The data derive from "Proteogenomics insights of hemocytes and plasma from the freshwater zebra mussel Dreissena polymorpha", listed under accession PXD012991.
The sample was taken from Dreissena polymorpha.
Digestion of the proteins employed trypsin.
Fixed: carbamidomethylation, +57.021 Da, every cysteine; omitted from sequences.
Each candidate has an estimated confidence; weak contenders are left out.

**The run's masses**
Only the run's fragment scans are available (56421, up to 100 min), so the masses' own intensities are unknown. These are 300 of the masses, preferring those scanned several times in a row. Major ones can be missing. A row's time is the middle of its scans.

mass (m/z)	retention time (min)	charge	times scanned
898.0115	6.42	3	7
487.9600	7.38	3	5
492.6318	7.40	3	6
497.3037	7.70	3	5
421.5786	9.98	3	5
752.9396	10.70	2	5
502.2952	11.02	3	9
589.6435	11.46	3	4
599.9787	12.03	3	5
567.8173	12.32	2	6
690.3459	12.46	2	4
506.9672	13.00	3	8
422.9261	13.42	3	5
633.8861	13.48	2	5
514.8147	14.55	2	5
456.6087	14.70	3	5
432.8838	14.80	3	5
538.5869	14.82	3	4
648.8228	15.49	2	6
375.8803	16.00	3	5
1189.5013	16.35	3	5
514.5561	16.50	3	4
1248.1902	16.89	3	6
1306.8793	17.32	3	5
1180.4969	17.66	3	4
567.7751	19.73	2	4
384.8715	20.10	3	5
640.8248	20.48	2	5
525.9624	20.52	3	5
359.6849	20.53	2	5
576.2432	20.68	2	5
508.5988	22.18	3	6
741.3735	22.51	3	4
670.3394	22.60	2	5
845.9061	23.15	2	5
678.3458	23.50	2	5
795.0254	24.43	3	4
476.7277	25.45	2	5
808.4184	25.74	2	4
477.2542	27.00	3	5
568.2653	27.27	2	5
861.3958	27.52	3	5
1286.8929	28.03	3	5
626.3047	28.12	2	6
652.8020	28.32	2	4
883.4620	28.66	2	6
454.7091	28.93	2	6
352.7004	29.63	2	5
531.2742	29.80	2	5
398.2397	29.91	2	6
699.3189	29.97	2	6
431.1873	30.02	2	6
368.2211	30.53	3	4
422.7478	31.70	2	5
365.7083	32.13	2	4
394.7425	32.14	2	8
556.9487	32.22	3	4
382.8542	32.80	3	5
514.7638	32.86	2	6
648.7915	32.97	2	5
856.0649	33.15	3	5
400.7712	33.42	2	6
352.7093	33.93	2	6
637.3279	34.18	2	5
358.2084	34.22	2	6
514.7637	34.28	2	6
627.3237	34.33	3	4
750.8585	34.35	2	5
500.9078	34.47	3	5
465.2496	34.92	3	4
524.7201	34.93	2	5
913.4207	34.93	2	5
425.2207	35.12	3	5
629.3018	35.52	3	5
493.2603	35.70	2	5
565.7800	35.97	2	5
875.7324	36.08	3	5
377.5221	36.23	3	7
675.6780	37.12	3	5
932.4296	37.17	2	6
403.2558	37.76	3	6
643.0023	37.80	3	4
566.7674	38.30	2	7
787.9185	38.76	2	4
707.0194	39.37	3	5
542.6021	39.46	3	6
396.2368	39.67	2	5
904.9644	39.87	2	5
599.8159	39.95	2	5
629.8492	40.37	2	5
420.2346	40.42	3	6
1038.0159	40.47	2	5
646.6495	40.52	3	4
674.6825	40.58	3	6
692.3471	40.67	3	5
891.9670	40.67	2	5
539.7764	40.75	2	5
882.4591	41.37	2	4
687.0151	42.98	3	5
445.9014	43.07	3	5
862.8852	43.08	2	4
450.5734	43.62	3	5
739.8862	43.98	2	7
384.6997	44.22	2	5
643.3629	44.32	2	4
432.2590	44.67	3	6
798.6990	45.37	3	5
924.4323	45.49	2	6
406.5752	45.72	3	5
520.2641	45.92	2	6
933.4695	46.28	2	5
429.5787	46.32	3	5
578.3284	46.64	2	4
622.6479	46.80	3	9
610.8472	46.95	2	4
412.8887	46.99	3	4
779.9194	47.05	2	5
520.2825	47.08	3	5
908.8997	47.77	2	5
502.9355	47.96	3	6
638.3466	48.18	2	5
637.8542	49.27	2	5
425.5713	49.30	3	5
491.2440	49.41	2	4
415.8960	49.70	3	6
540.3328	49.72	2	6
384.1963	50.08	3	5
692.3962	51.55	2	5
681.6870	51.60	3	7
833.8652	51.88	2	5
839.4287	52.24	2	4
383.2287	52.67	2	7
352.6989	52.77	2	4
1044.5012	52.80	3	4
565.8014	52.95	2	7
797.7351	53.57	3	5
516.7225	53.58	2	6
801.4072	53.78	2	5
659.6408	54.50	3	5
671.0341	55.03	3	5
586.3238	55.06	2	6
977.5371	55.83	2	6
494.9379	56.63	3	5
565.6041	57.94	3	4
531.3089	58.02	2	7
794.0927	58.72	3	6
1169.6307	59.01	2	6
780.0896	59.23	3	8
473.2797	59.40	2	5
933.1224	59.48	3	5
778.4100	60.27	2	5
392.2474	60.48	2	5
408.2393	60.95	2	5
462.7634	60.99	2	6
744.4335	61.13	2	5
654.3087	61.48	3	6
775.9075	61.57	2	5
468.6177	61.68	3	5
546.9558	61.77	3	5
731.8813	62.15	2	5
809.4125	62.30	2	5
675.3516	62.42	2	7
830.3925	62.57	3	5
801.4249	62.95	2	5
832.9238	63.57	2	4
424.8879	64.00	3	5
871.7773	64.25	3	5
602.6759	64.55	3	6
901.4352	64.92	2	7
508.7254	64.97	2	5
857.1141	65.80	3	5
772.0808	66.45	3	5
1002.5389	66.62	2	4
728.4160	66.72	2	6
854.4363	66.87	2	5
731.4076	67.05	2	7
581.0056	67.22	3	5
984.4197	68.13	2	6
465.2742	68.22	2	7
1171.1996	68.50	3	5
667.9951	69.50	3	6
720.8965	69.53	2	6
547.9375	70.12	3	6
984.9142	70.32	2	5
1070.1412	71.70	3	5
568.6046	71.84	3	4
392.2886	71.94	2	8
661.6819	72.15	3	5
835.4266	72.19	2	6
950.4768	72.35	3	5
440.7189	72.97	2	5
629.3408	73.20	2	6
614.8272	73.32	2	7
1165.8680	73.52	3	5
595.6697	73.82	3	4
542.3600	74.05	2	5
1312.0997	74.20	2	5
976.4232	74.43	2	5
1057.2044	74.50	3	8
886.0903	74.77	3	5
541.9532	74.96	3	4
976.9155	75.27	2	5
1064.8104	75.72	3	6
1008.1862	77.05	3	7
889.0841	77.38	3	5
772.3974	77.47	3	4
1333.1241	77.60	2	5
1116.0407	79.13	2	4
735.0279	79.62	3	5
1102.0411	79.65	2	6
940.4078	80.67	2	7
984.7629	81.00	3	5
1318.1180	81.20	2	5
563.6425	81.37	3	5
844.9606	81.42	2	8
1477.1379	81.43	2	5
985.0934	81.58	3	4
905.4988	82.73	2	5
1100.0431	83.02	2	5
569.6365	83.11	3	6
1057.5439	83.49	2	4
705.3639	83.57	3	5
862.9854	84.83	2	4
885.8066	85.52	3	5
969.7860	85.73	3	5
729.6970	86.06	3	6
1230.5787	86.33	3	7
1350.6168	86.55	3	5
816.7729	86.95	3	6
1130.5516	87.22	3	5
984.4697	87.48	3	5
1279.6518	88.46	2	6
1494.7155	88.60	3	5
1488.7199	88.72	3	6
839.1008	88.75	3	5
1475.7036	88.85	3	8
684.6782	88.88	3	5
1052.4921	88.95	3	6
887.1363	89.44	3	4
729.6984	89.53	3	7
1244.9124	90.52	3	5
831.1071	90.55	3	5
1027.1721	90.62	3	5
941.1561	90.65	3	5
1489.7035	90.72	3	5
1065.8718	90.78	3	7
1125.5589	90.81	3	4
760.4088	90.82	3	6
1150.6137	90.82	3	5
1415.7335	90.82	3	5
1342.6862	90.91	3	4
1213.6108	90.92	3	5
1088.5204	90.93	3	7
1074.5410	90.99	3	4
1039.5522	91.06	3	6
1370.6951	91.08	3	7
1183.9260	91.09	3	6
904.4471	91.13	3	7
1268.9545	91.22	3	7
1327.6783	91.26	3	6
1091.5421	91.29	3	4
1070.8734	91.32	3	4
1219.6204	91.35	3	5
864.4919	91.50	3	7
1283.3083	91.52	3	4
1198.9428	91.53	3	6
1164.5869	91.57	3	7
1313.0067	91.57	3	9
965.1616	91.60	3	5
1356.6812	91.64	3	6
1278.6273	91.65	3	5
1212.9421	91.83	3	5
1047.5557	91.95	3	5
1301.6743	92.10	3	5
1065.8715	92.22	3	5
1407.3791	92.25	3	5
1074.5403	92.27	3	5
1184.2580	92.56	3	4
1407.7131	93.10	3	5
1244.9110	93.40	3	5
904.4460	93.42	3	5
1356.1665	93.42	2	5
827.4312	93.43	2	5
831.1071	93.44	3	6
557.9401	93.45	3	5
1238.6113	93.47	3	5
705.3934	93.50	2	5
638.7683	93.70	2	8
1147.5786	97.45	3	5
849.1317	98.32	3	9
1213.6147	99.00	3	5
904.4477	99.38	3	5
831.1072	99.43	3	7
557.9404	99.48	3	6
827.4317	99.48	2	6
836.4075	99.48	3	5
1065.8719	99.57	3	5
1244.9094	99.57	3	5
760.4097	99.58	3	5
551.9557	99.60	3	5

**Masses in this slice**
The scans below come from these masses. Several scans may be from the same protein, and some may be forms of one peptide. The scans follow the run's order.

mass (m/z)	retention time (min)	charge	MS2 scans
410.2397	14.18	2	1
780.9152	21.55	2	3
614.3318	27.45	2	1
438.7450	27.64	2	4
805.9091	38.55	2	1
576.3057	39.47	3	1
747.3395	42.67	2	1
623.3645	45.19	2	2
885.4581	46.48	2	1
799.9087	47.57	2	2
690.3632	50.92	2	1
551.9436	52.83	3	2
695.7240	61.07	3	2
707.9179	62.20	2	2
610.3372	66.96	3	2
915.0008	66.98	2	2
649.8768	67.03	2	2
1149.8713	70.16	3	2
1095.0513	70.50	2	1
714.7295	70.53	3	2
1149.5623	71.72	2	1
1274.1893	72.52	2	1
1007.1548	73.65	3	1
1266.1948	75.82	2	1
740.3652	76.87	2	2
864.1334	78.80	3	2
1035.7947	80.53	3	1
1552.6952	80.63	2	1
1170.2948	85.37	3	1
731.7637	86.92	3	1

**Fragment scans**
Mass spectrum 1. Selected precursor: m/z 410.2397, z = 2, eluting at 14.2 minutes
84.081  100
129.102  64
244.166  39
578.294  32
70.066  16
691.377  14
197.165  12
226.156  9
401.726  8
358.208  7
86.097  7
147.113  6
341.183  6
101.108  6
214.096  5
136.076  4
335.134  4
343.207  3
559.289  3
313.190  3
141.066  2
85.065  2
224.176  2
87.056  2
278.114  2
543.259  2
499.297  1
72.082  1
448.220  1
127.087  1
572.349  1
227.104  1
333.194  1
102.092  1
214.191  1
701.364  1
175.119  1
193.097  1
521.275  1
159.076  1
Suggested sequence: KIGYNPK
Confidence: confident
Competing matches: nothing close
Protein: Elongation factor 1-alpha (Q9U5V4)
Interpreted peaks: {"84.081": "imm(K-NH3)", "129.102": "y1-H2O", "244.166": "y2", "578.294": "y5", "70.066": "imm(P)", "691.377": "y6", "226.156": "y2-H2O", "401.726": "p-NH3²⁺", "358.208": "y3", "86.097": "imm(L/I)", "147.113": "y1", "341.183": "y3-NH3", "101.108": "a1", "136.076": "imm(Y)", "335.134": "int GYN", "559.289": "b5-NH3", "224.176": "b2-H2O", "87.056": "imm(N)", "278.114": "int YN", "448.220": "int IGYN", "214.191": "a2", "521.275": "y4"}

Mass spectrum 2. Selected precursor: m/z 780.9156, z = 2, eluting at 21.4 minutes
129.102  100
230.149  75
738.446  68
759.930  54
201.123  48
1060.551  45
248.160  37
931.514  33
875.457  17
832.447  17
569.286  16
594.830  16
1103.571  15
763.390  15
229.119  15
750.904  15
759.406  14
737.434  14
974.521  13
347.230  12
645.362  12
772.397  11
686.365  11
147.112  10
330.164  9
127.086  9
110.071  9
Suggested sequence: EVTKEVDGQGK(carb)VTK
Confidence: probable
Competing matches: nothing close
Protein: Elongation factor 1-alpha (Q9U5V4)
Interpreted peaks: {"129.102": "y1-H2O", "230.149": "y2-H2O", "201.123": "a2", "248.160": "y2", "875.457": "y8", "569.286": "b5-H2O", "1103.571": "y10", "229.119": "b2", "974.521": "y9", "347.230": "y3", "772.397": "p-NH3²⁺", "686.365": "b6", "147.112": "y1", "330.164": "b3"}

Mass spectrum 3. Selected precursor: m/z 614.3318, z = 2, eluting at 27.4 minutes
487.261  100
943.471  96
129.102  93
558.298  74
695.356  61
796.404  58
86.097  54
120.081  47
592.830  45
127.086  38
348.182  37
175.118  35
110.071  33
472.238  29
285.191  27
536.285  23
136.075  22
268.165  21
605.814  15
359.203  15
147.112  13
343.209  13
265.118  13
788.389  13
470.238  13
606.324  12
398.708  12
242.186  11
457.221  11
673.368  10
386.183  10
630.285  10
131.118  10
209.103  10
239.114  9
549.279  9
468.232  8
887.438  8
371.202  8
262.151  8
Suggested sequence: (carb)-LKFTHAPQSR
Confidence: possible
Competing matches: LK(carb)FTHAPQSR (unlikely)
The peaks do not settle the modification site.
Protein: Uncharacterized protein (DPMN_121837, A0A9D4GQT9)
Interpreted peaks (best match): {"487.261": "y4", "943.471": "y8", "129.102": "a1", "558.298": "y5", "695.356": "y6", "796.404": "y7", "86.097": "imm(L/I)", "120.081": "imm(F)", "348.182": "y6²⁺", "175.118": "y1", "110.071": "imm(H)", "472.238": "y8²⁺", "285.191": "b2", "536.285": "y9²⁺", "268.165": "b2-NH3", "605.814": "p-NH3²⁺", "470.238": "y4-NH3", "398.708": "y7²⁺", "457.221": "int FTHA", "386.183": "int FTH", "209.103": "int HA", "239.114": "int TH", "371.202": "b6²⁺", "262.151": "y2"}

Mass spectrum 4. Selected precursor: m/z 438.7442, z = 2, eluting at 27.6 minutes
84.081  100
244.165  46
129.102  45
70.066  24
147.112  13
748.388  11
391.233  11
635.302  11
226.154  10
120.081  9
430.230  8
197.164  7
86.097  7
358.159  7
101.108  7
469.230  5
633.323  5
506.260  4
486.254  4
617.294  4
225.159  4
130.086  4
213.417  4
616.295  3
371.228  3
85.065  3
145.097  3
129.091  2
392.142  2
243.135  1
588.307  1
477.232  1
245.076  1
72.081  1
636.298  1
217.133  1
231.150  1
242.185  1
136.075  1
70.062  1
Suggested sequence: KLEDFPK
Confidence: confident
Competing matches: nothing close
Protein: Elongation factor 1-alpha (Q9U5V4)
Interpreted peaks: {"84.081": "imm(K-NH3)", "244.165": "y2", "129.102": "y1-H2O", "70.066": "imm(P)", "147.112": "y1", "748.388": "y6", "391.233": "y3", "635.302": "y5", "226.154": "y2-H2O", "120.081": "imm(F)", "430.230": "p-NH3²⁺", "86.097": "imm(L/I)", "358.159": "int LED", "101.108": "a1", "469.230": "b4-NH3", "633.323": "b5", "506.260": "y4", "486.254": "b4", "617.294": "y5-H2O", "225.159": "b2-NH3", "130.086": "y1-NH3", "616.295": "b5-NH3", "371.228": "b3", "392.142": "int EDF", "243.135": "int LE", "245.076": "int ED", "242.185": "b2"}

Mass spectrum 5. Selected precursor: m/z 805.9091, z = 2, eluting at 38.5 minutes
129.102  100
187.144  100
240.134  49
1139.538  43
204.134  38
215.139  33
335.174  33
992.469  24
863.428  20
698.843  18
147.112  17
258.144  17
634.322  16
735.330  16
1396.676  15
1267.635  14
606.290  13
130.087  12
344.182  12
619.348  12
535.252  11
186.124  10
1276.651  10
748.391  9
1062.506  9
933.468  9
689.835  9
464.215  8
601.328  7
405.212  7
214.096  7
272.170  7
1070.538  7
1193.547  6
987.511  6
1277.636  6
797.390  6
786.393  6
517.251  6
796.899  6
Suggested sequence: TIEKFEKEAAEMGK
Confidence: confident
Competing matches: nothing close
Protein: Elongation factor 1-alpha (Q9U5V4)
Interpreted peaks: {"129.102": "y1-H2O", "187.144": "a2", "240.134": "int EK-H2O", "1139.538": "y10", "204.134": "y2", "215.139": "b2", "335.174": "y3", "992.469": "y9", "863.428": "y8", "698.843": "y12²⁺", "147.112": "y1", "258.144": "int EK", "634.322": "y11²⁺", "735.330": "y7", "1396.676": "y12", "1267.635": "y11", "606.290": "y6", "130.087": "y1-NH3", "344.182": "b3", "619.348": "b5", "535.252": "y5", "186.124": "y2-H2O", "1276.651": "b11", "748.391": "b6", "689.835": "y12-H2O²⁺", "464.215": "y4", "601.328": "b5-H2O", "405.212": "int EKF", "987.511": "b8-H2O", "797.390": "p-NH3²⁺", "796.899": "p-H2O²⁺"}

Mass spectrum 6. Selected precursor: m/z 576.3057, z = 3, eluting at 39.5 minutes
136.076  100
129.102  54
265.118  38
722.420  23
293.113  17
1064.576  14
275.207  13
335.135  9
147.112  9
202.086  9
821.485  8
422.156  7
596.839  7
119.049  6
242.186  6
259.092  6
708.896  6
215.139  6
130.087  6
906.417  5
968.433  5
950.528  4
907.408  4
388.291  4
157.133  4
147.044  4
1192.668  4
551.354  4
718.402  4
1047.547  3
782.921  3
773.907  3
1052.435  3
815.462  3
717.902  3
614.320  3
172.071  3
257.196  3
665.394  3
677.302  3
Suggested sequence: YEEIKNEVGNYIKK
Confidence: confident
Competing matches: nothing close
Protein: Elongation factor 1-alpha (Q9U5V4)
Interpreted peaks: {"136.076": "imm(Y)", "129.102": "y1-H2O", "265.118": "a2", "722.420": "y6", "293.113": "b2", "1064.576": "y9", "275.207": "y2", "335.135": "int GNY", "147.112": "y1", "821.485": "y7", "422.156": "b3", "596.839": "y10²⁺", "242.186": "int IK", "259.092": "int EE", "708.896": "y12-H2O²⁺", "130.087": "y1-NH3", "906.417": "b7", "950.528": "y8", "388.291": "y3", "1192.668": "y10", "551.354": "y4", "718.402": "y12²⁺ isotope", "1047.547": "y9-NH3", "773.907": "y13-NH3²⁺", "717.902": "y12²⁺", "172.071": "int GN", "257.196": "y2-H2O", "665.394": "y5"}

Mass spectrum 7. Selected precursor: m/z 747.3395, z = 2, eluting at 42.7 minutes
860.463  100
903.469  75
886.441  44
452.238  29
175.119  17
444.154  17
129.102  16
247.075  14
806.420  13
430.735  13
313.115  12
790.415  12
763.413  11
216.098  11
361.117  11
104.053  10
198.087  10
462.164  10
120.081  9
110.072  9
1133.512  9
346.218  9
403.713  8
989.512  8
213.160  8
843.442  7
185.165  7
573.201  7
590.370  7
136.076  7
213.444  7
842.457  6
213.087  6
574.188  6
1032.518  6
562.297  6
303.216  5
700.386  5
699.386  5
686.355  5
Suggested sequence: MDNTEPPFSEK(carb)R
Confidence: probable
Competing matches: nothing close
Protein: Elongation factor 1-alpha (Q9U5V4)
Interpreted peaks: {"903.469": "y7", "886.441": "y7-NH3", "452.238": "y7²⁺", "175.119": "y1", "444.154": "b4-H2O", "247.075": "b2", "806.420": "y6", "216.098": "int NT", "361.117": "b3", "104.053": "imm(M)", "198.087": "int NT-H2O", "462.164": "b4", "120.081": "imm(F)", "346.218": "y2", "403.713": "y6²⁺", "573.201": "b5-H2O", "574.188": "b5-NH3", "1032.518": "y8", "562.297": "y4"}

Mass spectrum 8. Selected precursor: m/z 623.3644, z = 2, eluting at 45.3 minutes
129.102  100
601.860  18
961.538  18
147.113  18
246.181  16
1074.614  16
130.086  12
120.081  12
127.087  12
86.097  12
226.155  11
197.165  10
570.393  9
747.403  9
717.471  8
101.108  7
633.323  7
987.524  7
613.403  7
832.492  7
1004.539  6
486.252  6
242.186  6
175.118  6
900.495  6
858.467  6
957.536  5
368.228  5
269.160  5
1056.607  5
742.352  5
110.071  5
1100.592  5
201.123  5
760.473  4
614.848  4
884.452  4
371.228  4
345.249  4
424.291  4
Against scan 4, this peptide measures about 369.24 Da heavier. Recurring here: scan 4's b2, b3, b4, b5 and y1. Moved by the same mass: that scan's y2 to 613.403 (y5 here), y3 to 760.473 (y6 here), y5 to 1004.539 (y8 here).
Suggested sequence: KLEDFPK(carb)VVK
Confidence: probable
Competing matches: nothing close
Protein: Elongation factor 1-alpha (Q9U5V4)
Interpreted peaks: {"129.102": "y1-H2O", "147.113": "y1", "246.181": "y2", "130.086": "y1-NH3", "120.081": "imm(F)", "86.097": "imm(L/I)", "101.108": "a1", "633.323": "b5", "613.403": "y5", "1004.539": "y8", "486.252": "b4", "242.186": "b2", "858.467": "y7-NH3", "368.228": "int PK(carb)V", "1100.592": "y9-NH3", "760.473": "y6", "614.848": "p-NH3²⁺", "884.452": "b7-NH3", "371.228": "b3", "345.249": "y3"}

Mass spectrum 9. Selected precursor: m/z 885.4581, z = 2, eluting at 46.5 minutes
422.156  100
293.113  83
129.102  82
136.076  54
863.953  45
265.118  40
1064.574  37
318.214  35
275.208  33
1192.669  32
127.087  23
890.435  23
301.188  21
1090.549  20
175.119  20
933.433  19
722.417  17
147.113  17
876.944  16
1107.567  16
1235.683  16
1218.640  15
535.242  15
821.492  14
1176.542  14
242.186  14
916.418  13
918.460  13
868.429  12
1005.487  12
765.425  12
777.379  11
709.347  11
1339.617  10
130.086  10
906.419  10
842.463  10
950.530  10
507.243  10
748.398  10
Against scan 6, this peptide measures about 43.01 Da heavier. Shared peaks include that scan's b2, b3, b7 and y1. Shifted by that mass: that scan's y2 to 318.214, y6 to 765.425, y10 to 1235.683.
Suggested sequence: YEEIKNEVGNYIK(carb)K
Confidence: probable
Competing matches: nothing close
Protein: Elongation factor 1-alpha (Q9U5V4)
Interpreted peaks: {"422.156": "b3", "293.113": "b2", "129.102": "y1-H2O", "136.076": "imm(Y)", "265.118": "a2", "318.214": "y2", "301.188": "y2-NH3", "1090.549": "y9-NH3", "147.113": "y1", "876.944": "p-NH3²⁺", "1235.683": "y10", "1218.640": "y10-NH3", "535.242": "b4", "1176.542": "b10", "242.186": "int IK", "1005.487": "b8", "765.425": "y6", "777.379": "b6", "1339.617": "b11", "130.086": "y1-NH3", "906.419": "b7", "507.243": "a4", "748.398": "y6-NH3"}

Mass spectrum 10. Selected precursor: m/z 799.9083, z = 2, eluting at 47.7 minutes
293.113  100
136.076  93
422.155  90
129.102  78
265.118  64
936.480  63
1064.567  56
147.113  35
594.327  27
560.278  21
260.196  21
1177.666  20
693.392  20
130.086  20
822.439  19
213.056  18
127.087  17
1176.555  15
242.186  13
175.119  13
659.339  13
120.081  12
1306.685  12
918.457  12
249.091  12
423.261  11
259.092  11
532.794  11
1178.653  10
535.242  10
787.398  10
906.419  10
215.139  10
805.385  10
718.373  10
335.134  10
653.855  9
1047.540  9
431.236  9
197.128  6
Against scan 6, the neutral mass is about 128.09 Da lighter. Recurring here: scan 6's b2, b3, b7 and y1. Moved by the same mass: that scan's y3 to 260.196 (y2 here), y4 to 423.261 (y3 here), y6 to 594.327 (y5 here), y7 to 693.392 (y6 here), y8 to 822.439 (y7 here).
Suggested sequence: YEEIKNEVGNYIK
Confidence: confident
Competing matches: nothing close
Protein: Elongation factor 1-alpha (Q9U5V4)
Interpreted peaks: {"293.113": "b2", "136.076": "imm(Y)", "422.155": "b3", "129.102": "y1-H2O", "265.118": "a2", "936.480": "y8", "1064.567": "y9", "147.113": "y1", "594.327": "y5", "260.196": "y2", "1177.666": "y10", "693.392": "y6", "130.086": "y1-NH3", "822.439": "y7", "1176.555": "b10", "242.186": "y2-H2O", "1306.685": "y11", "918.457": "y8-H2O", "423.261": "y3", "259.092": "int EE", "532.794": "y9²⁺", "535.242": "b4", "906.419": "b7", "718.373": "y12²⁺", "335.134": "int GNY", "653.855": "y11²⁺", "1047.540": "y9-NH3"}

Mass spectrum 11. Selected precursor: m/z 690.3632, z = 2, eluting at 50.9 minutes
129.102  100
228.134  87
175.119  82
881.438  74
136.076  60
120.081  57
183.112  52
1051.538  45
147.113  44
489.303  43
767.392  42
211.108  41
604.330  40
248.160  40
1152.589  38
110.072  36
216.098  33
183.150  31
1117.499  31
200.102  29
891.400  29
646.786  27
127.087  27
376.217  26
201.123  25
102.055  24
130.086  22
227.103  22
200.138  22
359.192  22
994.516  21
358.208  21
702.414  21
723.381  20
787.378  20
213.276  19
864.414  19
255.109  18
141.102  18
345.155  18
Suggested sequence: LNTGLNYDLQTK
Confidence: confident
Competing matches: nothing close
Protein: Uncharacterized protein (DPMN_029926, A0A9D4RGN5)
Interpreted peaks: {"129.102": "y1-H2O", "228.134": "b2", "881.438": "y7", "136.076": "imm(Y)", "1051.538": "y9", "147.113": "y1", "489.303": "y4", "767.392": "y6", "211.108": "b2-NH3", "604.330": "y5", "248.160": "y2", "1152.589": "y10", "216.098": "int NT", "376.217": "y3", "130.086": "y1-NH3", "200.138": "a2", "359.192": "y3-NH3", "994.516": "y8", "358.208": "y3-H2O", "864.414": "y7-NH3"}

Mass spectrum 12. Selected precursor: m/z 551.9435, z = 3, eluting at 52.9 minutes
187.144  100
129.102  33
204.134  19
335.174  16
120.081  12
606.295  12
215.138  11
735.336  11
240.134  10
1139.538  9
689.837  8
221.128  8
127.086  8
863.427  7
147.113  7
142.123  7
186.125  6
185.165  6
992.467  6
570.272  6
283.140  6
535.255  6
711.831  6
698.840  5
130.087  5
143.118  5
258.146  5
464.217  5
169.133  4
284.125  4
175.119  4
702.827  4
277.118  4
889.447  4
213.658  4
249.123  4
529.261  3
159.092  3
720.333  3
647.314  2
Against scan 5, this peptide measures about 43.01 Da heavier. Shared peaks include scan 5's y4, y5, y6, y7, y8, y9, y10 and y12²⁺. Shifted by that mass: that scan's b2 to 258.146.
Suggested sequence: (carb)-TIEKFEKEAAEMGK
Confidence: likely
Competing matches: TIEK(carb)FEKEAAEMGK (unlikely)
The peaks do not settle the modification site.
Protein: Elongation factor 1-alpha (Q9U5V4)
Interpreted peaks (best match): {"129.102": "y1-H2O", "204.134": "y2", "335.174": "y3", "120.081": "imm(F)", "606.295": "y6", "735.336": "y7", "240.134": "b2-H2O", "1139.538": "y10", "689.837": "y12-H2O²⁺", "863.427": "y8", "147.113": "y1", "186.125": "y2-H2O", "992.467": "y9", "570.272": "y10²⁺", "535.255": "y5", "698.840": "y12²⁺", "130.087": "y1-NH3", "258.146": "b2", "464.217": "y4"}

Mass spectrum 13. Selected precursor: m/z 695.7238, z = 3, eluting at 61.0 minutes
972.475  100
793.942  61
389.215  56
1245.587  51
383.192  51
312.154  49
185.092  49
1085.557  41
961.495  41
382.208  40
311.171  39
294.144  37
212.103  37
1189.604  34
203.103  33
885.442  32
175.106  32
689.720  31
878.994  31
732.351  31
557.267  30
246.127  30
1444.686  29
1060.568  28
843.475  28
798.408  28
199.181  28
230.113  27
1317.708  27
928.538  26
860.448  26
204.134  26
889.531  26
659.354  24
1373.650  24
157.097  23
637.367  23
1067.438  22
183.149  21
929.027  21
Suggested sequence: QTVAVGVIKEVTKEVDGQGK
Confidence: confident
Competing matches: nothing close
Protein: Elongation factor 1-alpha (Q9U5V4)
Interpreted peaks: {"793.942": "y15²⁺", "389.215": "y4", "383.192": "b4-NH3", "312.154": "b3-NH3", "961.495": "y9", "382.208": "b4-H2O", "311.171": "b3-H2O", "212.103": "b2-H2O", "1189.604": "y11", "689.720": "p-H2O³⁺", "878.994": "y17²⁺", "732.351": "y7", "1060.568": "y10", "843.475": "y16²⁺", "230.113": "b2", "1317.708": "y12", "860.448": "y8", "204.134": "y2", "659.354": "y12²⁺", "157.097": "int VG", "637.367": "b7-H2O"}
Another precursor seems to contribute: TTLGGTLAQCISSGALHEGSK (3+, m/z 696.69): b2 203.103, y5 557.267, y8 798.408, y9 885.442, y10 972.475, y11 1085.557, y12 1245.587, y13 1373.650, y14 1444.686

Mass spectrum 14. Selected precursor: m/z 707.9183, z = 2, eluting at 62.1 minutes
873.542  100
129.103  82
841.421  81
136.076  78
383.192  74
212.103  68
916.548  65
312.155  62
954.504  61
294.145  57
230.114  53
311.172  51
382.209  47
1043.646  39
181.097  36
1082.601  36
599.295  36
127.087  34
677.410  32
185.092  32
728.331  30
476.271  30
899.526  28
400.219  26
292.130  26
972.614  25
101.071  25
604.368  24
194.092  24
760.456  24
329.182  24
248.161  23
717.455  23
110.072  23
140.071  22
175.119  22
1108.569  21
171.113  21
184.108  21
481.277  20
Suggested sequence: QTVAVGVIK(carb)EVTK
Confidence: likely
Competing matches: nothing close
Protein: Elongation factor 1-alpha (Q9U5V4), if the peptide is right
Interpreted peaks: {"129.103": "y1-H2O", "383.192": "b4-NH3", "212.103": "b2-H2O", "916.548": "y8", "312.155": "b3-NH3", "230.114": "b2", "311.172": "b3-H2O", "382.209": "b4-H2O", "476.271": "y4", "899.526": "y8-NH3", "400.219": "b4", "101.071": "a1", "760.456": "y6", "329.182": "b3", "248.161": "y2", "481.277": "b5-H2O"}

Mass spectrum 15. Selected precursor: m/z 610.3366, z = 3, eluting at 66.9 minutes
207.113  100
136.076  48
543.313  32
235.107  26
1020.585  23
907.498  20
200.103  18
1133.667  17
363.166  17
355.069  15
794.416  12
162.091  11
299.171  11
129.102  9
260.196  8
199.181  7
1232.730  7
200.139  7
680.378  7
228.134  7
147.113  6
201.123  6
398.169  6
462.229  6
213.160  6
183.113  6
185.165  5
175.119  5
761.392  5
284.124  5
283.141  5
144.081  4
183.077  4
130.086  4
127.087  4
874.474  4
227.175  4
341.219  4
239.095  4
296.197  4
Suggested sequence: SFYAQVIILNHPGEIK
Confidence: confident
Competing matches: nothing close
Protein: Elongation factor 1-alpha (Q9U5V4)
Interpreted peaks: {"207.113": "a2", "136.076": "imm(Y)", "543.313": "y5", "235.107": "b2", "1020.585": "y9", "907.498": "y8", "200.103": "int AQ", "1133.667": "y10", "363.166": "int YAQ", "794.416": "y7", "299.171": "int AQV", "129.102": "y1-H2O", "260.196": "y2", "199.181": "int II-CO", "1232.730": "y11", "200.139": "int QV-CO", "680.378": "y6", "228.134": "int QV", "147.113": "y1", "398.169": "b3", "213.160": "int VI", "185.165": "int VI-CO", "284.124": "int PGE", "130.086": "y1-NH3", "227.175": "int II", "341.219": "int QVI"}

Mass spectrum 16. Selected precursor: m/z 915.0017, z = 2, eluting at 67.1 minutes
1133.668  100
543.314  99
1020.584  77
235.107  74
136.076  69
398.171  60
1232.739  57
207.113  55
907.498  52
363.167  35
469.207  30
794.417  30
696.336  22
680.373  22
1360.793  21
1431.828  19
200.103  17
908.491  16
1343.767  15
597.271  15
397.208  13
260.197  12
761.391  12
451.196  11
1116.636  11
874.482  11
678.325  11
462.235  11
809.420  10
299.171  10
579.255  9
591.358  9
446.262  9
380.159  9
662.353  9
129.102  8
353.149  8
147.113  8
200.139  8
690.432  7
The same neutral mass as scan 15, at another charge and at about the same time. Shared peaks include scan 15's y2, y5, y6, y7, y8, y9, y10 and y11.
Suggested sequence: SFYAQVIILNHPGEIK
Confidence: confident
Competing matches: nothing close
Protein: Elongation factor 1-alpha (Q9U5V4)
Interpreted peaks: {"1133.668": "y10", "543.314": "y5", "1020.584": "y9", "235.107": "b2", "136.076": "imm(Y)", "398.171": "b3", "1232.739": "y11", "207.113": "a2", "907.498": "y8", "363.167": "int YAQ", "469.207": "b4", "794.417": "y7", "696.336": "b6", "680.373": "y6", "1360.793": "y12", "1431.828": "y13", "200.103": "int AQ", "1343.767": "y12-NH3", "597.271": "b5", "397.208": "int PGEI", "260.197": "y2", "451.196": "b4-H2O", "1116.636": "y10-NH3", "678.325": "b6-H2O", "462.235": "int YAQV", "809.420": "b7", "299.171": "int AQV", "579.255": "b5-H2O", "446.262": "y4", "380.159": "b3-H2O", "129.102": "y1-H2O", "147.113": "y1"}

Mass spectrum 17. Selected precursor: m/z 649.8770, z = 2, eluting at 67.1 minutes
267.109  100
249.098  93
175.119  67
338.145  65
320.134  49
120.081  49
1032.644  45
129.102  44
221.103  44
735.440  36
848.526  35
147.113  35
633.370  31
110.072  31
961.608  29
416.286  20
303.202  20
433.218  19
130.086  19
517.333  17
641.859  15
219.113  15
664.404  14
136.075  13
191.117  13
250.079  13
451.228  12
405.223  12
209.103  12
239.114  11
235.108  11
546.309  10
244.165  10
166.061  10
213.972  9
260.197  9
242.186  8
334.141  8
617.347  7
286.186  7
Suggested sequence: EHALLAFTLGVK
Confidence: confident
Competing matches: nothing close
Protein: Elongation factor 1-alpha (Q9U5V4)
Interpreted peaks: {"267.109": "b2", "249.098": "b2-H2O", "338.145": "b3", "320.134": "b3-H2O", "120.081": "imm(F)", "1032.644": "y10", "129.102": "y1-H2O", "735.440": "y7", "848.526": "y8", "147.113": "y1", "110.072": "imm(H)", "961.608": "y9", "416.286": "y4", "303.202": "y3", "433.218": "b4-H2O", "130.086": "y1-NH3", "517.333": "y5", "219.113": "int AF", "664.404": "y6", "191.117": "int AF-CO", "451.228": "b4", "209.103": "int HA", "239.114": "a2"}

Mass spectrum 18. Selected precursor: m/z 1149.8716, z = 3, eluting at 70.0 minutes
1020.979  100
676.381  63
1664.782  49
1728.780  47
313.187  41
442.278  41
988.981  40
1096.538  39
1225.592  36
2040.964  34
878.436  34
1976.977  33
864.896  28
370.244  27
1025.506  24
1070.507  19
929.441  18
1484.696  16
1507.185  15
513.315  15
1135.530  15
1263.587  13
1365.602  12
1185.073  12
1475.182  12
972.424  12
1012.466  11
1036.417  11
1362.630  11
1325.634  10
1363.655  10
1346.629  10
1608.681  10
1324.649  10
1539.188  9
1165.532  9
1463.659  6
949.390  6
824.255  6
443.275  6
Suggested sequence: VVKSGDACMADLVPFKPM(ox)CVEAFSDYAPLGR isolated at M+1
Confidence: likely
Competing matches: VVKSGDACM(ox)ADLVPFKPMCVEAFSDYAPLGR isolated at M+1 (unlikely)
The peaks do not settle the modification site.
Protein: Elongation factor 1-alpha (Q9U5V4)
Interpreted peaks (best match): {"676.381": "y6", "1664.782": "y15-CH4SO", "1728.780": "y15", "442.278": "y4", "1096.538": "y10", "1225.592": "y11", "878.436": "y8", "864.896": "y15²⁺", "1025.506": "y9", "1484.696": "y13", "513.315": "y5", "1346.629": "b13", "1324.649": "y12"}

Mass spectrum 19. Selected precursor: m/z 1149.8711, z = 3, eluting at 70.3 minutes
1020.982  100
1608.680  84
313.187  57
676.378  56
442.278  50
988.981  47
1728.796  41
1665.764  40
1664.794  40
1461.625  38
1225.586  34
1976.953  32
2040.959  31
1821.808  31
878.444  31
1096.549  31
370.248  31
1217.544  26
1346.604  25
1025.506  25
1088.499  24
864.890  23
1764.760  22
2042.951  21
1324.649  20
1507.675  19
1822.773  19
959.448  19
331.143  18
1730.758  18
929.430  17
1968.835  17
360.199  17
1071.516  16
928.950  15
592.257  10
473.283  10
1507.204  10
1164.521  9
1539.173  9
Suggested sequence: VVKSGDACMADLVPFKPM(ox)CVEAFSDYAPLGR isolated at M+1
Confidence: probable
Competing matches: nothing close
Protein: Elongation factor 1-alpha (Q9U5V4)
Interpreted peaks: {"676.378": "y6", "442.278": "y4", "1728.796": "y15", "1665.764": "y30-NH3²⁺", "1225.586": "y11", "878.444": "y8", "1096.549": "y10", "1025.506": "y9", "864.890": "y15²⁺", "1324.649": "y12", "928.950": "y16²⁺"}

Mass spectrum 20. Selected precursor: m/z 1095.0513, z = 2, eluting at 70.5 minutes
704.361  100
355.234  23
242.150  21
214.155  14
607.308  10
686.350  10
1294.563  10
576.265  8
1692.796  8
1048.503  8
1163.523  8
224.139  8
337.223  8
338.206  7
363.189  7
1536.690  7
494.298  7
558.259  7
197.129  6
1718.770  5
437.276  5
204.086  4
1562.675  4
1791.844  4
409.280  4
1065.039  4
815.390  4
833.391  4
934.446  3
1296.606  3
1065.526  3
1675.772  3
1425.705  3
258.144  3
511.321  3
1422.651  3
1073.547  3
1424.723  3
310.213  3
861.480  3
Suggested sequence: QLIVGVNK(carb)MDNTEPPFSEK
Confidence: probable
Competing matches: nothing close
Protein: Elongation factor 1-alpha (Q9U5V4)
Interpreted peaks: {"704.361": "y6", "355.234": "b3", "242.150": "b2", "214.155": "a2", "607.308": "y5", "686.350": "y6-H2O", "1294.563": "y11", "1048.503": "y9", "1163.523": "y10", "224.139": "b2-H2O", "337.223": "b3-H2O", "338.206": "b3-NH3", "363.189": "y3", "494.298": "b5-NH3", "558.259": "int PPFSE", "1718.770": "y15-NH3", "437.276": "b4-NH3", "1562.675": "y13-NH3", "815.390": "y7-H2O", "934.446": "y8", "258.144": "y2-H2O", "511.321": "b5"}

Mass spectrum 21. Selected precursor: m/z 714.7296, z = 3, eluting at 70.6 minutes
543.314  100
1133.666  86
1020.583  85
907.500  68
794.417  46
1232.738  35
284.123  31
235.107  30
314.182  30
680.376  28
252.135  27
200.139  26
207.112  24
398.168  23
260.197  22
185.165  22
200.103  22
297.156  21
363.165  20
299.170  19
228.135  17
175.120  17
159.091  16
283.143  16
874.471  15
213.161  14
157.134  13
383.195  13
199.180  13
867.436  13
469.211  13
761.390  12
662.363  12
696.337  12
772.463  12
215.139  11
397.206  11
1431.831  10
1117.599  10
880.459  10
Compared with scan 16, this peptide measures about 313.18 Da heavier. Shared peaks include scan 16's y5, y6, y7, y8, y9, y10, y11 and y13.
Suggested sequence: AAK(carb)SFYAQVIILNHPGEIK
Confidence: probable
Competing matches: nothing close
Protein: Elongation factor 1-alpha (Q9U5V4)
Interpreted peaks: {"543.314": "y5", "1133.666": "y10", "1020.583": "y9", "907.500": "y8", "794.417": "y7", "1232.738": "y11", "284.123": "int PGE", "235.107": "int SF", "314.182": "b3", "680.376": "y6", "200.139": "int QV-CO", "207.112": "int SF-CO", "260.197": "y2", "185.165": "int VI-CO", "200.103": "int AQ", "297.156": "b3-NH3", "363.165": "int YAQ", "299.170": "int AQV", "228.135": "int QV", "213.161": "int VI", "469.211": "int SFYA", "662.363": "y6-H2O", "397.206": "int PGEI", "1431.831": "y13"}

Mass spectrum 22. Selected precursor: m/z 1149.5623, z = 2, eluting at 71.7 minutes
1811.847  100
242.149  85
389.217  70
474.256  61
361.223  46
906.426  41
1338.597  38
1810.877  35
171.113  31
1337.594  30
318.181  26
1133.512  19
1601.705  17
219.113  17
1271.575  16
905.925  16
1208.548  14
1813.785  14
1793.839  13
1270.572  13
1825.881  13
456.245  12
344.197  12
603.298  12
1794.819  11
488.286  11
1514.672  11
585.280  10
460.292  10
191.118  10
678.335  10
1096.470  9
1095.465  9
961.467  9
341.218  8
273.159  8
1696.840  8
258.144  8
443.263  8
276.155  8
Suggested sequence: AVAFVPISGWHGDNMIEPTEK
Confidence: confident
Competing matches: nothing close
Protein: Elongation factor 1-alpha (Q9U5V4)
Interpreted peaks: {"242.149": "b3", "389.217": "b4", "474.256": "y4", "361.223": "a4", "171.113": "b2", "318.181": "int VAF", "1133.512": "y10", "219.113": "int AF", "1271.575": "y11 isotope", "905.925": "y16²⁺", "1270.572": "y11", "456.245": "y4-H2O", "344.197": "int FVP", "603.298": "y5", "488.286": "b5", "460.292": "a5", "191.118": "int AF-CO", "678.335": "int PISGWH", "961.467": "y8", "258.144": "y2-H2O", "276.155": "y2"}

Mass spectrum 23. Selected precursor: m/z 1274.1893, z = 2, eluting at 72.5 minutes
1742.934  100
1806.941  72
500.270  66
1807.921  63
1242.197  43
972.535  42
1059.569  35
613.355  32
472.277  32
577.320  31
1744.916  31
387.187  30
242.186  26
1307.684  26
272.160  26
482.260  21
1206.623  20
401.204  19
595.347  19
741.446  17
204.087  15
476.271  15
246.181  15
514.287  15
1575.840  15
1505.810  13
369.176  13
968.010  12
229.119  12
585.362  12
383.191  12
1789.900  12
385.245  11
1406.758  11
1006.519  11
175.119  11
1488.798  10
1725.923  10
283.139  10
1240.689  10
Suggested sequence: VETGILKPGM(ox)VVTFSPANITTEVK
Confidence: confident
Competing matches: nothing close
Protein: Elongation factor 1-alpha (Q9U5V4)
Interpreted peaks: {"1742.934": "y17-CH4SO", "1806.941": "y17", "500.270": "b5", "1242.197": "p-CH4SO²⁺", "972.535": "y9", "1059.569": "y10", "613.355": "b6", "472.277": "a5", "577.320": "y5", "387.187": "b4", "242.186": "int LK", "1307.684": "y12", "272.160": "int TGI", "482.260": "b5-H2O", "1206.623": "y11", "401.204": "int ETGI", "595.347": "b6-H2O", "741.446": "b7", "476.271": "y4", "246.181": "y2", "1575.840": "b15", "1505.810": "y14", "369.176": "b4-H2O", "968.010": "y18²⁺", "229.119": "b2", "585.362": "a6", "1789.900": "y17-NH3", "385.245": "int TGIL", "1406.758": "y13", "1488.798": "b14", "1725.923": "b17-H2O", "283.139": "int PAN", "1240.689": "b12"}

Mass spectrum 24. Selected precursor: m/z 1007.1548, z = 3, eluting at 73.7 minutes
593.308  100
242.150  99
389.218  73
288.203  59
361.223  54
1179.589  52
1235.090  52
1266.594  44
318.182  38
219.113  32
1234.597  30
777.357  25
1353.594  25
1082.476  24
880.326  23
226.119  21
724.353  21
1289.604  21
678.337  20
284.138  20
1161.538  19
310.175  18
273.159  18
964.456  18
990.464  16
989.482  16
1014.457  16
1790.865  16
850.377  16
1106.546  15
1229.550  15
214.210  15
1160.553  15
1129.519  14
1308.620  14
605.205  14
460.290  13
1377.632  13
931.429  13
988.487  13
Against scan 22, this peptide measures about 721.33 Da heavier. The peaks in common include that scan's b3 and b4. Shifted by that mass, divided by the ion's charge: scan 22's y16²⁺ to 1266.594 (y21²⁺ here).
Suggested sequence: AVAFVPISGWHGDNM(ox)IEPTEKMPWYK
Confidence: probable
Competing matches: nothing close
Protein: Elongation factor 1-alpha (Q9U5V4)
Interpreted peaks: {"593.308": "y4", "242.150": "b3", "389.218": "b4", "361.223": "a4", "1179.589": "y9", "1266.594": "y21²⁺", "318.182": "int VAF", "219.113": "int AF", "724.353": "y5", "678.337": "int PISGWH", "284.138": "int PW", "310.175": "y2", "964.456": "y7-NH3", "1308.620": "y10"}

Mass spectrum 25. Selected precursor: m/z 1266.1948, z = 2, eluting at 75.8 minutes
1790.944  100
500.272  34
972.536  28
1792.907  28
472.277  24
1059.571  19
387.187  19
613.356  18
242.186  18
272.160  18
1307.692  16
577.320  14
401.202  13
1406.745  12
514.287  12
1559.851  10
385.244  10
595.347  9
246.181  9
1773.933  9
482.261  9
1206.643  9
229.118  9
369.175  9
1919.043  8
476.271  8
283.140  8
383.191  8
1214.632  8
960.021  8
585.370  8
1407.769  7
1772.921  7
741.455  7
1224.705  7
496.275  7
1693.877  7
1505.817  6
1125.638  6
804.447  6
Compared with scan 23, this peptide measures about 15.99 Da lighter. Recurring here: scan 23's y4, y5, y9, y10, y11, y12, y13 and y14. Moved by the same mass, divided by the ion's charge: that scan's b12 to 1224.705, b15 to 1559.851, y17 to 1790.944, y18²⁺ to 960.021.
Suggested sequence: VETGILKPGMVVTFSPANITTEVK
Confidence: confident
Competing matches: nothing close
Protein: Elongation factor 1-alpha (Q9U5V4)
Interpreted peaks: {"1790.944": "y17", "500.272": "b5", "972.536": "y9", "472.277": "a5", "1059.571": "y10", "387.187": "b4", "613.356": "b6", "242.186": "int LK", "272.160": "int TGI", "1307.692": "y12", "577.320": "y5", "401.202": "int ETGI", "1406.745": "y13", "1559.851": "b15", "385.244": "int TGIL", "595.347": "b6-H2O", "246.181": "y2", "1773.933": "y17-NH3", "482.261": "b5-H2O", "1206.643": "y11", "229.118": "b2", "369.175": "b4-H2O", "1919.043": "y18", "476.271": "y4", "283.140": "int PAN", "960.021": "y18²⁺", "1772.921": "y17-H2O", "741.455": "b7", "1224.705": "b12", "1693.877": "y16", "1505.817": "y14", "1125.638": "b11", "804.447": "y7"}

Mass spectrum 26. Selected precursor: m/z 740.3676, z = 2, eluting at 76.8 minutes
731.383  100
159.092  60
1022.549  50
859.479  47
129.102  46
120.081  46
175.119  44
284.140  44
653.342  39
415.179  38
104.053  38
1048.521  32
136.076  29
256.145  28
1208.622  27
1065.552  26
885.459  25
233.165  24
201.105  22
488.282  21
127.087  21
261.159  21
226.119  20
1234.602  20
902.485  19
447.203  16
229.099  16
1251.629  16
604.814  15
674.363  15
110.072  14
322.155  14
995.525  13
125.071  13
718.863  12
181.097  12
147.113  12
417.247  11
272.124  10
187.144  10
Suggested sequence: MPWYK(carb)GWAIER
Confidence: probable
Competing matches: nothing close
Protein: Elongation factor 1-alpha (Q9U5V4)
Interpreted peaks: {"731.383": "y6", "159.092": "imm(W)", "175.119": "y1", "284.140": "int PW", "415.179": "b3", "104.053": "imm(M)", "1048.521": "y8-NH3", "136.076": "imm(Y)", "256.145": "int PW-CO", "1065.552": "y8", "885.459": "y7-NH3", "201.105": "a2", "488.282": "y4", "1234.602": "y9-NH3", "902.485": "y7", "447.203": "int PWY", "229.099": "b2", "1251.629": "y9", "674.363": "y5", "417.247": "y3"}

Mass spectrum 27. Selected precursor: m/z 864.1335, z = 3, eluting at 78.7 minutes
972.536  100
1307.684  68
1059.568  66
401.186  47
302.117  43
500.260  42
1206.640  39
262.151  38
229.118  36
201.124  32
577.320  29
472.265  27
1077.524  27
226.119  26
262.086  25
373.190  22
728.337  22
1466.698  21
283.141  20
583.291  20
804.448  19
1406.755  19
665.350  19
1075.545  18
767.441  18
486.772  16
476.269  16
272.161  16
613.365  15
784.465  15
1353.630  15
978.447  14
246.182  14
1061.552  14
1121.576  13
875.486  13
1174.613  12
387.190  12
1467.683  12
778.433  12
Suggested sequence: no peptide assigned

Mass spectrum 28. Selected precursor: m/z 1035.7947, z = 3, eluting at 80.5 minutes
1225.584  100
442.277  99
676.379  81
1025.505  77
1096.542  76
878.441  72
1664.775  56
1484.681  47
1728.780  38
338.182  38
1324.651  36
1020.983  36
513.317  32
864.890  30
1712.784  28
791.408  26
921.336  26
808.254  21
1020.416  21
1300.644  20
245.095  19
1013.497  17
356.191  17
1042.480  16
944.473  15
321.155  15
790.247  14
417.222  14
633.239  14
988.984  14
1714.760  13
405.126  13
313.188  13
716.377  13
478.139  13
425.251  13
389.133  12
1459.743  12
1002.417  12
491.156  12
Suggested sequence: SGDACMADLVPFKPMCVEAFSDYAPLGR isolated at M+1
Confidence: probable
Competing matches: nothing close
Protein: Elongation factor 1-alpha (Q9U5V4)
Interpreted peaks: {"1225.584": "y11", "442.277": "y4", "676.379": "y6", "1025.505": "y9", "1096.542": "y10", "878.441": "y8", "1484.681": "y13", "1324.651": "y12", "513.317": "y5", "1712.784": "y15", "791.408": "y7", "921.336": "b9", "808.254": "b8", "1020.416": "b10", "790.247": "b8-H2O", "425.251": "y4-NH3", "389.133": "int PMC", "1002.417": "b10-H2O", "491.156": "b5"}

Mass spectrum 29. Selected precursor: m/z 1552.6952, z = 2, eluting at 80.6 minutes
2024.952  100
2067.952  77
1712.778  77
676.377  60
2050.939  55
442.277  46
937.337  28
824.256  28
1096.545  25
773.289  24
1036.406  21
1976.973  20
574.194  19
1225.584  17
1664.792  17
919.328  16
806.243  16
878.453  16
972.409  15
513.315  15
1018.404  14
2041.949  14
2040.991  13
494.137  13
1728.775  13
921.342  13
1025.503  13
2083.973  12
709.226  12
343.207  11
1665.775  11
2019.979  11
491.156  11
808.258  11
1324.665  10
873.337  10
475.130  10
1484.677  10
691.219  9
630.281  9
Suggested sequence: SGDACMADLVPFKPMCVEAFSDYAPLGR
Confidence: probable
Competing matches: nothing close
Protein: Elongation factor 1-alpha (Q9U5V4)
Interpreted peaks: {"2067.952": "y18-NH3", "1712.778": "y15", "676.377": "y6", "442.277": "y4", "1096.545": "y10", "1225.584": "y11", "513.315": "y5", "921.342": "b9", "1025.503": "y9", "491.156": "b5", "808.258": "b8", "1324.665": "y12", "1484.677": "y13"}

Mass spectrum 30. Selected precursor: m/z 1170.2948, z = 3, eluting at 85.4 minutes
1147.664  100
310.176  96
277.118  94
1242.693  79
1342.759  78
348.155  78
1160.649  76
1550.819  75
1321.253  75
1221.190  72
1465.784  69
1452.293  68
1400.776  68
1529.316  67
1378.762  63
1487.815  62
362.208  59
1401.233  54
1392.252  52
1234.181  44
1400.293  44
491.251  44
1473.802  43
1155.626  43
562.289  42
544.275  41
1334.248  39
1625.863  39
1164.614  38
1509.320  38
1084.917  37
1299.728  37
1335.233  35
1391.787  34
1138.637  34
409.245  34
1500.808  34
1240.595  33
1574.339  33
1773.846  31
Suggested sequence: unassigned

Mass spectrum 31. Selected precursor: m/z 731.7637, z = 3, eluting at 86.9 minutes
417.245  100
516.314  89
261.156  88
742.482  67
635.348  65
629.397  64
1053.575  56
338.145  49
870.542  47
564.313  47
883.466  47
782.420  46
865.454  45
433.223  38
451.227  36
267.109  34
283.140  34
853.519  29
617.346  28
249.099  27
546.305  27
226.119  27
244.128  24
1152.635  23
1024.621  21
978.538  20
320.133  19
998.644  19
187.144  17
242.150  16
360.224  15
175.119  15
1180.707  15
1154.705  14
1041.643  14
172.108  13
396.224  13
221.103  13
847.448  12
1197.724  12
Relative to scan 17, this peptide measures about 894.53 Da heavier. Shared peaks include that scan's b2, b3 and b4. Moved by the same mass: scan 17's y1 to 1041.643 (y9 here), y3 to 1197.724 (y11 here).
Suggested sequence: EHALLAFTLGVK(carb)QLIVGVNK
Confidence: probable
Competing matches: nothing close
Protein: Elongation factor 1-alpha (Q9U5V4)
Interpreted peaks: {"417.245": "y4", "516.314": "y5", "261.156": "y2", "742.482": "y7", "635.348": "b6", "629.397": "y6", "1053.575": "b10", "338.145": "b3", "870.542": "y8", "564.313": "b5", "883.466": "b8", "782.420": "b7", "865.454": "b8-H2O", "433.223": "b4-H2O", "451.227": "b4", "267.109": "b2", "853.519": "y8-NH3", "617.346": "b6-H2O", "249.099": "b2-H2O", "546.305": "b5-H2O", "226.119": "b4²⁺", "244.128": "y2-NH3", "1152.635": "b11", "1024.621": "y9-NH3", "978.538": "b9-H2O", "320.133": "b3-H2O", "242.150": "int QL", "360.224": "y3", "1180.707": "y11-NH3", "1041.643": "y9", "1197.724": "y11"}

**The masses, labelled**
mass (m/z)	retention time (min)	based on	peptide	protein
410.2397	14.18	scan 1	KIGYNPK	Elongation factor 1-alpha (Q9U5V4)
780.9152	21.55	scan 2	EVTKEVDGQGK(carb)VTK	Elongation factor 1-alpha (Q9U5V4)
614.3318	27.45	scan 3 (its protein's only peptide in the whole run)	(carb)-LKFTHAPQSR (site uncertain)	Uncharacterized protein (A0A9D4GQT9) (rests on one peptide)
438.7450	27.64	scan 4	KLEDFPK	Elongation factor 1-alpha (Q9U5V4)
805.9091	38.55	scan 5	TIEKFEKEAAEMGK	Elongation factor 1-alpha (Q9U5V4)
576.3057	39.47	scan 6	YEEIKNEVGNYIKK	Elongation factor 1-alpha (Q9U5V4)
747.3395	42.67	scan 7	MDNTEPPFSEK(carb)R	Elongation factor 1-alpha (Q9U5V4)
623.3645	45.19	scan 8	KLEDFPK(carb)VVK	Elongation factor 1-alpha (Q9U5V4)
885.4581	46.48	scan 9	YEEIKNEVGNYIK(carb)K	Elongation factor 1-alpha (Q9U5V4)
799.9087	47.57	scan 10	YEEIKNEVGNYIK	Elongation factor 1-alpha (Q9U5V4)
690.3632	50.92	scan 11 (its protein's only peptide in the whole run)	LNTGLNYDLQTK	Uncharacterized protein (A0A9D4RGN5) (rests on one peptide)
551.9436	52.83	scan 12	(carb)-TIEKFEKEAAEMGK (site uncertain)	Elongation factor 1-alpha (Q9U5V4)
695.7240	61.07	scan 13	QTVAVGVIKEVTKEVDGQGK	Elongation factor 1-alpha (Q9U5V4)
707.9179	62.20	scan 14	QTVAVGVIK(carb)EVTK (uncertain)	Elongation factor 1-alpha (Q9U5V4), if the peptide is right
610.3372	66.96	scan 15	SFYAQVIILNHPGEIK	Elongation factor 1-alpha (Q9U5V4)
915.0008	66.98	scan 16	SFYAQVIILNHPGEIK	Elongation factor 1-alpha (Q9U5V4)
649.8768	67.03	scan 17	EHALLAFTLGVK	Elongation factor 1-alpha (Q9U5V4)
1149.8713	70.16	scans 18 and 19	VVKSGDACMADLVPFKPM(ox)CVEAFSDYAPLGR isolated at M+1	Elongation factor 1-alpha (Q9U5V4)
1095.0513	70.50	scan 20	QLIVGVNK(carb)MDNTEPPFSEK	Elongation factor 1-alpha (Q9U5V4)
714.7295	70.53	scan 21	AAK(carb)SFYAQVIILNHPGEIK	Elongation factor 1-alpha (Q9U5V4)
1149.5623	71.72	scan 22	AVAFVPISGWHGDNMIEPTEK	Elongation factor 1-alpha (Q9U5V4)
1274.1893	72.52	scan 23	VETGILKPGM(ox)VVTFSPANITTEVK	Elongation factor 1-alpha (Q9U5V4)
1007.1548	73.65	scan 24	AVAFVPISGWHGDNM(ox)IEPTEKMPWYK	Elongation factor 1-alpha (Q9U5V4)
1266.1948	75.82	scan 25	VETGILKPGMVVTFSPANITTEVK	Elongation factor 1-alpha (Q9U5V4)
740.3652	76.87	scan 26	MPWYK(carb)GWAIER	Elongation factor 1-alpha (Q9U5V4)
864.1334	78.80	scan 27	unassigned	-
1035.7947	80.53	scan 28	SGDACMADLVPFKPMCVEAFSDYAPLGR isolated at M+1	Elongation factor 1-alpha (Q9U5V4)
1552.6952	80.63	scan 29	SGDACMADLVPFKPMCVEAFSDYAPLGR	Elongation factor 1-alpha (Q9U5V4)
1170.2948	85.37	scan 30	unassigned	-
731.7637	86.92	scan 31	EHALLAFTLGVK(carb)QLIVGVNK	Elongation factor 1-alpha (Q9U5V4)

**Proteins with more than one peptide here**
- Scans 1, 2, 4, 5, 6, 7, 8, 9, 10, 12, 13, 15, 16, 17, 18, 19, 20, 21, 22, 23, 24, 25, 26, 28, 29 and 31: 20 peptides of Elongation factor 1-alpha (Q9U5V4). These scans cover residues 38-51, 135-218, 267-290, 336-354, 386-423 and 431-453 of its 459 residues. Scan 14 may belong here too.